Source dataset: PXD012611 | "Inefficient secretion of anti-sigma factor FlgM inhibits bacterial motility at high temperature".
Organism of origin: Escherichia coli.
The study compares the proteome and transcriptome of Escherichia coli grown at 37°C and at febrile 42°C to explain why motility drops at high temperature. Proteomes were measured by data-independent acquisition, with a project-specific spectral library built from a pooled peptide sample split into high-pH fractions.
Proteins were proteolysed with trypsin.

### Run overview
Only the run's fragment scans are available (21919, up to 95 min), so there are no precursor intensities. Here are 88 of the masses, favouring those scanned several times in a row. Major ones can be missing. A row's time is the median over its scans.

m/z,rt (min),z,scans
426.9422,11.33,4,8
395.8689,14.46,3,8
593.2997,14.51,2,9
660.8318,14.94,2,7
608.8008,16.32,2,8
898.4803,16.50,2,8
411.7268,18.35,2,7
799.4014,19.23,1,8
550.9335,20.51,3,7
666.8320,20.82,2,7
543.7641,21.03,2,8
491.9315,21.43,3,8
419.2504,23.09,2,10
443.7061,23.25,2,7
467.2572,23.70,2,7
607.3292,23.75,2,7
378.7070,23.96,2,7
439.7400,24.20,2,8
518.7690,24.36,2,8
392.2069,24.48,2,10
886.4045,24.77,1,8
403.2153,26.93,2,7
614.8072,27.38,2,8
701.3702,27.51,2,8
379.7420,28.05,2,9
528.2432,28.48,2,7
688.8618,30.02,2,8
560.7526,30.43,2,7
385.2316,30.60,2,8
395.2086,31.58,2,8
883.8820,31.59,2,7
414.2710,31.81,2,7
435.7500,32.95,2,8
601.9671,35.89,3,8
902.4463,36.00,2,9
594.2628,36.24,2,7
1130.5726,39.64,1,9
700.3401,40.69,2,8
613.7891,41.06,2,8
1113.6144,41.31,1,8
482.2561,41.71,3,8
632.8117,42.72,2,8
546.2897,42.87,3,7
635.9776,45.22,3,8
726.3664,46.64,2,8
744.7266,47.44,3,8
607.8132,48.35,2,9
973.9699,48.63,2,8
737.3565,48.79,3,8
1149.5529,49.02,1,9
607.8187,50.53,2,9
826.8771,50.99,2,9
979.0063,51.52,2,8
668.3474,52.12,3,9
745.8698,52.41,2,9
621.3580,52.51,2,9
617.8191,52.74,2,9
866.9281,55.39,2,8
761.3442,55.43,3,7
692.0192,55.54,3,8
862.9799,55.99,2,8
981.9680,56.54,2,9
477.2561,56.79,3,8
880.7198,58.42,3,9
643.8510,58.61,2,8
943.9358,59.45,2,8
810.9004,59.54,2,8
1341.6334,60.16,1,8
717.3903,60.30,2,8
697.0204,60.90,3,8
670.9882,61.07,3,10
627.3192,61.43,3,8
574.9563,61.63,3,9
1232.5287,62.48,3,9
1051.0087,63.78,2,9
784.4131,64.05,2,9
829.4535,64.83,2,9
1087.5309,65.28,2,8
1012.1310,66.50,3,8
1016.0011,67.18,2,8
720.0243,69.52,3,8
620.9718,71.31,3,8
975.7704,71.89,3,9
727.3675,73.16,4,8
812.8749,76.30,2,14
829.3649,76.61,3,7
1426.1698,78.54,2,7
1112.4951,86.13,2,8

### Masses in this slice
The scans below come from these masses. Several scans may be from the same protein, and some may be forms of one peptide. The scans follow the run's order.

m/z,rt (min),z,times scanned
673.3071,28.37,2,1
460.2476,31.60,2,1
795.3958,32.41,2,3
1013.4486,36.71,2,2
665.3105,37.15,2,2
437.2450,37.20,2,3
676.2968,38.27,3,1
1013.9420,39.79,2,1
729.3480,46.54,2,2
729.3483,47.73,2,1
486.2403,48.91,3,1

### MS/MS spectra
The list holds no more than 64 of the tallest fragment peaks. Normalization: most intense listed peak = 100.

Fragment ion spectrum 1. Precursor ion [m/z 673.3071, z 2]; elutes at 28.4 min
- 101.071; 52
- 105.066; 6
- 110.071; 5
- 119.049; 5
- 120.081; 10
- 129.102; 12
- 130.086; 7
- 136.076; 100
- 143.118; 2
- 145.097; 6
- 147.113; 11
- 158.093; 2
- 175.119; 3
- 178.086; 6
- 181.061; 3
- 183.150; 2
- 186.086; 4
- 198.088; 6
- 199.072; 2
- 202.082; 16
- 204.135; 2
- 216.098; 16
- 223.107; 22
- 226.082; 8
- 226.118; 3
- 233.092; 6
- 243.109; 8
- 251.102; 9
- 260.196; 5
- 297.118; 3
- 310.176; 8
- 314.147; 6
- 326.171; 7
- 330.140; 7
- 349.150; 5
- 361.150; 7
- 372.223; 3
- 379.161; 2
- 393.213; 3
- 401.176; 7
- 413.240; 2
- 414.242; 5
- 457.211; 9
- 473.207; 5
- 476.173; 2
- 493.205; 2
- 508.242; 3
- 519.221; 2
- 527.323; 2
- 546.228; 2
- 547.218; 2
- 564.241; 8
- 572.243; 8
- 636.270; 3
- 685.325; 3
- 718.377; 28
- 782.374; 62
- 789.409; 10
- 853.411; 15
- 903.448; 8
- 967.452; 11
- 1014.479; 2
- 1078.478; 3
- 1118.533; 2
Peak assignments:
147.113: y1 +K
310.176: y2 +Y
457.211: y3 +M(+15.99)
572.243: y4 +D
685.325: y5 +L
782.374: y6 +P
853.411: y7 +A
967.452: y8 +N
251.102: b2 +YS
379.161: b3 +Q
493.205: b4 +N
564.241: b5 +A
129.102: y1-18
130.086: y1-17
393.213: y3-64
508.242: y4-64
718.377: y6-64
789.409: y7-64
1078.478: y9-17
233.092: b2-18
361.150: b3-18
476.173: b4-17
546.228: b5-18
547.218: b5-17
223.107: a2
158.093: internal NA-28
186.086: internal NA
198.088: internal SQ-18
216.098: internal SQ
243.109: internal QN
314.147: internal QNA
326.171: internal PLD
330.140: internal SQN
401.176: internal SQNA
473.207: internal PLDM(+15.99)
636.270: internal PLDM(+15.99)Y
101.071: immonium Q
136.076: immonium Y
Call: YSQNAPLDM(+15.99)YK
Confidence: very high, 99%
Source protein: Fumarate hydratase class I, aerobic (fumA, Q8X4P8)

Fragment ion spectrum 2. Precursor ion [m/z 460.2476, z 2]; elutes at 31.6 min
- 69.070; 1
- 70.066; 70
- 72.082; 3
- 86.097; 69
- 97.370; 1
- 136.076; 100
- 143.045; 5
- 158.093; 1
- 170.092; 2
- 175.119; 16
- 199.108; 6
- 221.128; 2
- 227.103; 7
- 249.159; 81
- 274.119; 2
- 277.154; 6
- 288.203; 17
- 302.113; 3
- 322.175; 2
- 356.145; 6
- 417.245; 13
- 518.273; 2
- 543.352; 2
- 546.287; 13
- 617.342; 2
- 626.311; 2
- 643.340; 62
Peak assignments:
175.119: y1 +R
288.203: y2 +L
417.245: y3 +E
546.287: y4 +E
643.340: y5 +P
322.175: y5(2+)
277.154: b2 +YI
158.093: y1-17
626.311: y5-17
249.159: a2
199.108: internal PE-28
227.103: internal PE
356.145: internal PEE
70.066: immonium P
86.097: immonium L/I
136.076: immonium Y
Call: YIPEELR
Confidence: very high, 99%
Source protein: Fumarate hydratase class I, aerobic (fumA, Q8X4P8)

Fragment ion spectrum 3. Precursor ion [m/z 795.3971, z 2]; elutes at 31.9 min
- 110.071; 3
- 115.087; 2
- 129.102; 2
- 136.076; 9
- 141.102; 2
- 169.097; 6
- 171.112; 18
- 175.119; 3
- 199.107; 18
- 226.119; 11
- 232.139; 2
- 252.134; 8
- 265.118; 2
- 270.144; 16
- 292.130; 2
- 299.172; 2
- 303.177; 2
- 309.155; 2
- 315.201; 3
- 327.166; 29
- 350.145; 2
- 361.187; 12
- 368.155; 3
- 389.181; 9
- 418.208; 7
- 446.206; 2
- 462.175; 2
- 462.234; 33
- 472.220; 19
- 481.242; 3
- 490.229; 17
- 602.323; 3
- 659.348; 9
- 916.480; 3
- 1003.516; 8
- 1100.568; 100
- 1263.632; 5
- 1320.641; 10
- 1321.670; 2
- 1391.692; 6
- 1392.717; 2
Peak assignments:
175.119: y1 +R
232.139: y2 +G
303.177: y3 +A
602.323: y6 +PTT
659.348: y7 +G
916.480: y10 +GSL
1003.516: y11 +S
1100.568: y12 +P
1263.632: y13 +Y
1320.641: y14 +G
1391.692: y15 +A
199.107: b2 +TP
270.144: b3 +A
327.166: b4 +G
490.229: b5 +Y
252.134: b3-18
309.155: b4-18
472.220: b5-18
171.112: a2
299.172: a4
462.234: a5
141.102: internal PA-28
169.097: internal PA
226.119: internal PAG
292.130: internal AGY
389.181: internal PAGY
136.076: immonium Y
Call: TPAGYPSGSLGPTTAGR
Confidence: very high, 99%
Source protein: a variant or close relative of Fumarate hydratase class I, aerobic (fumA, Q8X4P8)

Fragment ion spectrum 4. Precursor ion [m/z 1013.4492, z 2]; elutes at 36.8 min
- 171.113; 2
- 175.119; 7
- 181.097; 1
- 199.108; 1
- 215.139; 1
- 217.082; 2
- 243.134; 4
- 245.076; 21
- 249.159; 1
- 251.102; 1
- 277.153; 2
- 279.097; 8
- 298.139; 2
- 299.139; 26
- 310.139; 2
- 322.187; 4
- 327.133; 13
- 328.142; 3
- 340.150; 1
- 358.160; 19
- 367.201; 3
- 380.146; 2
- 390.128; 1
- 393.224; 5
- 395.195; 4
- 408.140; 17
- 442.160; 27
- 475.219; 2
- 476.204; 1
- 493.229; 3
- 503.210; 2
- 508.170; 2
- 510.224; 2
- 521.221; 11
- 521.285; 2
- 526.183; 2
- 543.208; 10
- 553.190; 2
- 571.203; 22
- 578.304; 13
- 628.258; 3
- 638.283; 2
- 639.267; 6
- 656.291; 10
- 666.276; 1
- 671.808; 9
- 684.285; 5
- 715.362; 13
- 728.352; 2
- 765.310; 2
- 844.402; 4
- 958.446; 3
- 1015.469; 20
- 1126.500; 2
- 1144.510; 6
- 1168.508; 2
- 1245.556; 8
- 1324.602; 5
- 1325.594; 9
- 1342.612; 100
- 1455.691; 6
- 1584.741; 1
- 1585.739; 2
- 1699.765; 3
Peak assignments:
175.119: y1 +R
322.187: y2 +F
393.224: y3 +A
521.285: y4 +Q
578.304: y5 +G
715.362: y6 +H
844.402: y7 +E
958.446: y8 +N
1015.469: y9 +G
1144.510: y10 +E
1245.556: y11 +T
1342.612: y12 +P
671.808: y12(2+)
1455.691: y13 +L
728.352: y13(2+)
1584.741: y14 +E
1699.765: y15 +D
327.133: b2 +YY
442.160: b3 +D
571.203: b4 +E
684.285: b5 +L
1126.500: y10-18
1324.602: y12-18
1325.594: y12-17
553.190: b4-18
666.276: b5-18
299.139: a2
543.208: a4
656.291: a5
171.113: internal PT-28
181.097: internal PT-18
199.108: internal PT
215.139: internal EL-28
217.082: internal DE-28
243.134: internal EL
245.076: internal DE
251.102: internal YD-28
279.097: internal YD
340.150: internal DEL-18
358.160: internal DEL
390.128: internal YDE-18
408.140: internal YDE
521.221: internal YDEL
628.258: internal PTEGNE
1585.739: y14+i
Call: YYDELPTEGNEHGQAFR
Confidence: very high, 99%
Source protein: Fumarate hydratase class I, aerobic (fumA, Q8X4P8) (or a close relative)

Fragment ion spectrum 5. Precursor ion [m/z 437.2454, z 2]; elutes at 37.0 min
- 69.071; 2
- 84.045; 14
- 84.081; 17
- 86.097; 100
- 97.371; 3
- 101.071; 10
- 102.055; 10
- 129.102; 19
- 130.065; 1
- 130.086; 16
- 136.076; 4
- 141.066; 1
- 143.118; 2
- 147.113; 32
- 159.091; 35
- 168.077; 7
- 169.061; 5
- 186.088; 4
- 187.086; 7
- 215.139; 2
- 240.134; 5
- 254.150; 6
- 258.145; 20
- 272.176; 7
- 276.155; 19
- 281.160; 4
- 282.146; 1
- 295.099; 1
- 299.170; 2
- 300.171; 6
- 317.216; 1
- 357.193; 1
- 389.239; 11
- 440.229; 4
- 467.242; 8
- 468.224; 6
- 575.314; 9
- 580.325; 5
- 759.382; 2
Peak assignments:
147.113: y1 +K
276.155: y2 +E
389.239: y3 +I
575.314: y4 +W
186.088: b2 +QG
299.170: b3 +I
129.102: y1-18
130.086: y1-17
258.145: y2-18
168.077: b2-18
169.061: b2-17
281.160: b3-18
282.146: b3-17
467.242: b4-18
468.224: b4-17
580.325: b5-18
101.071: a1
272.176: internal IW-28
300.171: internal IW
357.193: internal GIW
84.045: immonium E-18
84.081: immonium K-17
86.097: immonium L/I
102.055: immonium E
159.091: immonium W
Call: QGIWIEK
Confidence: very high, 99%
Source protein: Fumarate hydratase class I, aerobic (fumA, Q8X4P8)

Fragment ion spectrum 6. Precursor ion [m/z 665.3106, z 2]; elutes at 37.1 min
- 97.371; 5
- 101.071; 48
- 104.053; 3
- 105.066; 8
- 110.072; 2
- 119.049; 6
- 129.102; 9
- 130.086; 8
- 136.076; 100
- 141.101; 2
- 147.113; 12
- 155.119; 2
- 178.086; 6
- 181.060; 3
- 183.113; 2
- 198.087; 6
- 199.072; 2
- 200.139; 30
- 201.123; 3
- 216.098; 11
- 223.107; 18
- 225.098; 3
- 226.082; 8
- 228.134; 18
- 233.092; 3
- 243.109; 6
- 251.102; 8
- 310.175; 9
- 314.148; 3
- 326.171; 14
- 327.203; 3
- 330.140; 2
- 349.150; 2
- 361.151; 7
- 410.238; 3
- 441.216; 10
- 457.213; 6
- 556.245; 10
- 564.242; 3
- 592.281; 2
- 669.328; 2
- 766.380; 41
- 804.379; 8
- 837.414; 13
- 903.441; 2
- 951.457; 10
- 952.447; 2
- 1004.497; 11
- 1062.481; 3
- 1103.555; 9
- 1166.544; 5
Compared with scan 1, this peptide measures about 15.99 Da lighter. Recurring here: that scan's b2, b5, y1 and y2. Moved by the same mass: scan 1's y3 to 441.216, y4 to 556.245, y5 to 669.328, y6 to 766.380, y7 to 837.414.
Peak assignments:
147.113: y1 +K
310.175: y2 +Y
441.216: y3 +M
556.245: y4 +D
669.328: y5 +L
766.380: y6 +P
837.414: y7 +A
951.457: y8 +N
1166.544: y10 +SQ
251.102: b2 +YS
564.242: b5 +QNA
129.102: y1-18
130.086: y1-17
1062.481: y9-17
233.092: b2-18
361.151: b3-18
223.107: a2
198.087: internal SQ-18
216.098: internal SQ
243.109: internal QN
326.171: internal PLD
330.140: internal SQN
457.213: internal PLDM
101.071: immonium Q
104.053: immonium M
136.076: immonium Y
Call: YSQNAPLDMYK
Confidence: very high, 99%
Source protein: Fumarate hydratase class I, aerobic (fumA, Q8X4P8)

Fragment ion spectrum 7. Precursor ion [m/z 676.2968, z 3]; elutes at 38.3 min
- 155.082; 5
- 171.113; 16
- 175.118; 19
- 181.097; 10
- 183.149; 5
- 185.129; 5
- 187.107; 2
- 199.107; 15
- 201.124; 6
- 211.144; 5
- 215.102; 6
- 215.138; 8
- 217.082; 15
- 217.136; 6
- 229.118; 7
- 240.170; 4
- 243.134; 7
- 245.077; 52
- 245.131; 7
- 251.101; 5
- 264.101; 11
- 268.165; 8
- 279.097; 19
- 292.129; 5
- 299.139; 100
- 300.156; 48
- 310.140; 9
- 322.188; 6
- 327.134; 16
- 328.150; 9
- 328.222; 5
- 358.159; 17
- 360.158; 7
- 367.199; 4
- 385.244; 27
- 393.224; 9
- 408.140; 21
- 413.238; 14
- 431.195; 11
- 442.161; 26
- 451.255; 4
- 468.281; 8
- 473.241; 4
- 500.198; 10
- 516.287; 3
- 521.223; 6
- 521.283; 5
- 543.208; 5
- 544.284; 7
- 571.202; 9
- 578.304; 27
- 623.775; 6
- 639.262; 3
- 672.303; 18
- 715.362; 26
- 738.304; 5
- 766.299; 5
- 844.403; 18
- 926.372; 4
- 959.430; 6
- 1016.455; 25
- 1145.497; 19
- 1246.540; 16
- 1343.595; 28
Relative to scan 4, the neutral mass is about 0.98 Da heavier. Shared peaks include that scan's b4, y1, y2, y3, y4, y5, y6 and y7. Shifted by that mass: scan 4's y8 to 959.430, y9 to 1016.455, y10 to 1145.497, y11 to 1246.540, y12 to 1343.595.
Peak assignments:
175.118: y1 +R
322.188: y2 +F
393.224: y3 +A
521.283: y4 +Q
578.304: y5 +G
715.362: y6 +H
844.403: y7 +E
959.430: y8 +N(+0.98)
1016.455: y9 +G
1145.497: y10 +E
1246.540: y11 +T
623.775: y11(2+)
1343.595: y12 +P
672.303: y12(2+)
327.134: b2 +YY
442.161: b3 +D
571.202: b4 +E
299.139: a2
543.208: a4
171.113: internal PT-28
181.097: internal PT-18
183.149: internal LP-28
199.107: internal PT
211.144: internal LP
215.138: internal EL-28
217.082: internal DE-28
243.134: internal EL
245.077: internal DE
251.101: internal YD-28
279.097: internal YD
310.140: internal PTE-18
328.150: internal PTE
358.159: internal DEL
408.140: internal YDE
500.198: internal PTEGN(+0.98)
521.223: internal YDEL
Call: YYDELPTEGN(+0.98)EHGQAFR
Confidence: very high, 99%
Source protein: Fumarate hydratase class I, aerobic (fumA, Q8X4P8) (or a close relative)

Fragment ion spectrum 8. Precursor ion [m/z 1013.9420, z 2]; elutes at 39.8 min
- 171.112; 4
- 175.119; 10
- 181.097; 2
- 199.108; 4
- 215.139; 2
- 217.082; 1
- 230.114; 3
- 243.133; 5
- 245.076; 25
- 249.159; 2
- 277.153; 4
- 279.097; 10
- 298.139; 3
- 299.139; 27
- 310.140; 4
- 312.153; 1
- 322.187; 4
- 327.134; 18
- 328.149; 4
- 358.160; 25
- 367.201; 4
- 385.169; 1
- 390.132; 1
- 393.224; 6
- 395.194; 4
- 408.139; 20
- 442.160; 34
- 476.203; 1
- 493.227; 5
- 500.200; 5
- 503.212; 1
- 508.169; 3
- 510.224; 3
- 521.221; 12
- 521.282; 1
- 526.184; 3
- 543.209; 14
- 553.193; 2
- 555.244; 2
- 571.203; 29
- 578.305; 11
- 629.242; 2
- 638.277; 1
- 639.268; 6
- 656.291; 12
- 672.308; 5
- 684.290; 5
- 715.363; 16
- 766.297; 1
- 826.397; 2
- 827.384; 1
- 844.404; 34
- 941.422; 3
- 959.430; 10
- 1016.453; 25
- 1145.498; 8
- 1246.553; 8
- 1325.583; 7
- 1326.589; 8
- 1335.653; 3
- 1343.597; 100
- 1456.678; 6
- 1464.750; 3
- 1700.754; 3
Same neutral mass as scan 7, in a different charge state, but 2 min later. Shared peaks include that scan's y6, y7, y8, y9, y10, y11, y12 and y12(2+).
Peak assignments:
175.119: y1 +R
322.187: y2 +F
393.224: y3 +A
521.282: y4 +Q
578.305: y5 +G
715.363: y6 +H
844.404: y7 +E
959.430: y8 +N(+0.98)
1016.453: y9 +G
1145.498: y10 +E
1246.553: y11 +T
1343.597: y12 +P
672.308: y12(2+)
1456.678: y13 +L
1700.754: y15 +DE
327.134: b2 +YY
442.160: b3 +D
571.203: b4 +E
684.290: b5 +L
826.397: y7-18
827.384: y7-17
941.422: y8-18
1325.583: y12-18
553.193: b4-18
299.139: a2
543.209: a4
656.291: a5
171.112: internal PT-28
181.097: internal PT-18
199.108: internal PT
215.139: internal EL-28
217.082: internal DE-28
243.133: internal EL
245.076: internal DE
279.097: internal YD
310.140: internal PTE-18
328.149: internal PTE
358.160: internal DEL
385.169: internal PTEG
390.132: internal YDE-18
408.139: internal YDE
500.200: internal PTEGN(+0.98)
521.221: internal YDEL
629.242: internal PTEGN(+0.98)E
1326.589: y12-18+i
Call: YYDELPTEGN(+0.98)EHGQAFR
Confidence: very high, 99%
Source protein: Fumarate hydratase class I, aerobic (fumA, Q8X4P8) (or a close relative)

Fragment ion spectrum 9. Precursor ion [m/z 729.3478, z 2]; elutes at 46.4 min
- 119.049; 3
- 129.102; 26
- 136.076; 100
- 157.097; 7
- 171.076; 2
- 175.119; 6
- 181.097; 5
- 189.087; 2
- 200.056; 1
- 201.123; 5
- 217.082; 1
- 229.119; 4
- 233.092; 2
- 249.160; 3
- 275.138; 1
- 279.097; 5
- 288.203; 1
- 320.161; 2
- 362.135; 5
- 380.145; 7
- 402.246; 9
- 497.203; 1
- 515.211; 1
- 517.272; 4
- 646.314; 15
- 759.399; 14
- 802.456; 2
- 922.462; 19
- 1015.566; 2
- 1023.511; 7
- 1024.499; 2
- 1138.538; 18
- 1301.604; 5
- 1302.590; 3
Peak assignments:
175.119: y1 +R
288.203: y2 +L
402.246: y3 +N
517.272: y4 +D
646.314: y5 +E
759.399: y6 +I
922.462: y7 +Y
1023.511: y8 +T
1138.538: y9 +N(+0.98)
1301.604: y10 +Y
157.097: b2 +GV
320.161: b3 +Y
129.102: a2
189.087: internal N(+0.98)T-28
217.082: internal N(+0.98)T
279.097: internal YN(+0.98)
362.135: internal YN(+0.98)T-18
380.145: internal YN(+0.98)T
136.076: immonium Y
Call: GVYN(+0.98)TYIEDNLR
Confidence: very high, 99%
Source protein: Fumarate hydratase class I, aerobic (fumA, Q8X4P8) (or a close relative)

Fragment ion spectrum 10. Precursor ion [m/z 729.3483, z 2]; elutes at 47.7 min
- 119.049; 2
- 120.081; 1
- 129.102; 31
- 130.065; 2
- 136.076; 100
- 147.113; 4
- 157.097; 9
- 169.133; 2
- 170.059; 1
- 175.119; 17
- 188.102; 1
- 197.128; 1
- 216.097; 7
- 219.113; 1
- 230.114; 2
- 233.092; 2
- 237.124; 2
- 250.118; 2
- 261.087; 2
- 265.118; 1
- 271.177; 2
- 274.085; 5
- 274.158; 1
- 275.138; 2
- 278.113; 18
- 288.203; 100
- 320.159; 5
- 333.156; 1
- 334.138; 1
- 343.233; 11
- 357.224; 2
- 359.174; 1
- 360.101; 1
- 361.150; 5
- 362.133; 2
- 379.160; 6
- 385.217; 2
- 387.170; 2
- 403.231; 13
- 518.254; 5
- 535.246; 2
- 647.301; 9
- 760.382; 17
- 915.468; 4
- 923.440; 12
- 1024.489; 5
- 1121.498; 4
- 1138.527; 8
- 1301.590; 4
Same precursor as scan 9. A modification may sit on another residue here, which would move the fragments between the two sites. The peaks in common include that scan's b2, b3, y1, y2, y9 and y10.
Peak assignments:
175.119: y1 +R
288.203: y2 +L
403.231: y3 +N(+0.98)
518.254: y4 +D
647.301: y5 +E
760.382: y6 +I
923.440: y7 +Y
1024.489: y8 +T
1138.527: y9 +N
1301.590: y10 +Y
157.097: b2 +GV
320.159: b3 +Y
535.246: b5 +NT
271.177: y2-17
385.217: y3-18
1121.498: y9-17
129.102: a2
188.102: internal NT-28
216.097: internal NT
237.124: internal TY-28
250.118: internal YN-28
265.118: internal TY
278.113: internal YN
360.101: internal EDN(+0.98)
361.150: internal YNT-18
379.160: internal YNT
136.076: immonium Y
Call: GVYNTYIEDN(+0.98)LR
Confidence: very high, 99%
Source protein: Fumarate hydratase class I, aerobic (fumA, Q8X4P8) (or a close relative)

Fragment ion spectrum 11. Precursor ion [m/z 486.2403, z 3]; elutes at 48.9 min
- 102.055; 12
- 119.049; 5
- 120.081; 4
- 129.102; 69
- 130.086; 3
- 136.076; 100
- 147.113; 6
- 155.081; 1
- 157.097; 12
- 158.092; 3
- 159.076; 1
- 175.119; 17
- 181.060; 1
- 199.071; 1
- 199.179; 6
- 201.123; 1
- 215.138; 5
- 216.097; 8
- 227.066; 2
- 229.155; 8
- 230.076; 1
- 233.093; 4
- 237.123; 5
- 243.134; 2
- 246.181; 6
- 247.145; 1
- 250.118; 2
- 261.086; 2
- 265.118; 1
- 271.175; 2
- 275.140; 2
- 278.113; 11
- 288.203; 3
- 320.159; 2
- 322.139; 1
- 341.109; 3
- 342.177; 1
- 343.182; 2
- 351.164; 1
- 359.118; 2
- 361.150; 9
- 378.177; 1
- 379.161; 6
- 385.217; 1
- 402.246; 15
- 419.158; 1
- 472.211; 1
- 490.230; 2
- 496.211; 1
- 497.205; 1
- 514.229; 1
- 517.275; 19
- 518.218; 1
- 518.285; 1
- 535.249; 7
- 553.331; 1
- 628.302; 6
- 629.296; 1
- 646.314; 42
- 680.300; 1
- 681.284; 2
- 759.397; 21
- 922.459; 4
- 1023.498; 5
Relative to scan 9, this peptide measures about 0.98 Da lighter. Recurring here: scan 9's y1, y2, y3, y4, y5, y6, y7 and y8.
Peak assignments:
175.119: y1 +R
288.203: y2 +L
402.246: y3 +N
517.275: y4 +D
646.314: y5 +E
759.397: y6 +I
922.459: y7 +Y
1023.498: y8 +T
157.097: b2 +GV
320.159: b3 +Y
535.249: b5 +NT
158.092: y1-17
271.175: y2-17
385.217: y3-17
628.302: y5-18
518.218: b5-17
680.300: b6-18
681.284: b6-17
129.102: a2
215.138: internal IE-28
216.097: internal NT
230.076: internal DN
237.123: internal TY-28
243.134: internal IE
250.118: internal YN-28
265.118: internal TY
278.113: internal YN
341.109: internal EDN-18
359.118: internal EDN
361.150: internal YNT-18
379.161: internal YNT
102.055: immonium E
136.076: immonium Y
Call: GVYNTYIEDNLR
Confidence: very high, 99%
Source protein: Fumarate hydratase class I, aerobic (fumA, Q8X4P8) (or a close relative)

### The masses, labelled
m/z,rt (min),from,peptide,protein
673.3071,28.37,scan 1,YSQNAPLDM(+15.99)YK,fumA
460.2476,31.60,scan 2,YIPEELR,fumA
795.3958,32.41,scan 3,TPAGYPSGSLGPTTAGR,a variant or close relative of fumA
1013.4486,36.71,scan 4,YYDELPTEGNEHGQAFR,fumA (or a close relative)
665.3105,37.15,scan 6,YSQNAPLDMYK,fumA
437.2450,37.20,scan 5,QGIWIEK,fumA
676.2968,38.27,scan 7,YYDELPTEGN(+0.98)EHGQAFR,fumA (or a close relative)
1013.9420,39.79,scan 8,YYDELPTEGN(+0.98)EHGQAFR,fumA (or a close relative)
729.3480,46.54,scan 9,GVYN(+0.98)TYIEDNLR,fumA (or a close relative)
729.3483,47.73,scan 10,GVYNTYIEDN(+0.98)LR,fumA (or a close relative)
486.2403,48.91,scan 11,GVYNTYIEDNLR,fumA (or a close relative)

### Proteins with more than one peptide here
- Scans 1, 2, 3, 4, 5, 6, 7, 8, 9, 10 and 11: 6 peptides of Fumarate hydratase class I, aerobic (fumA, Q8X4P8) or of its close relatives.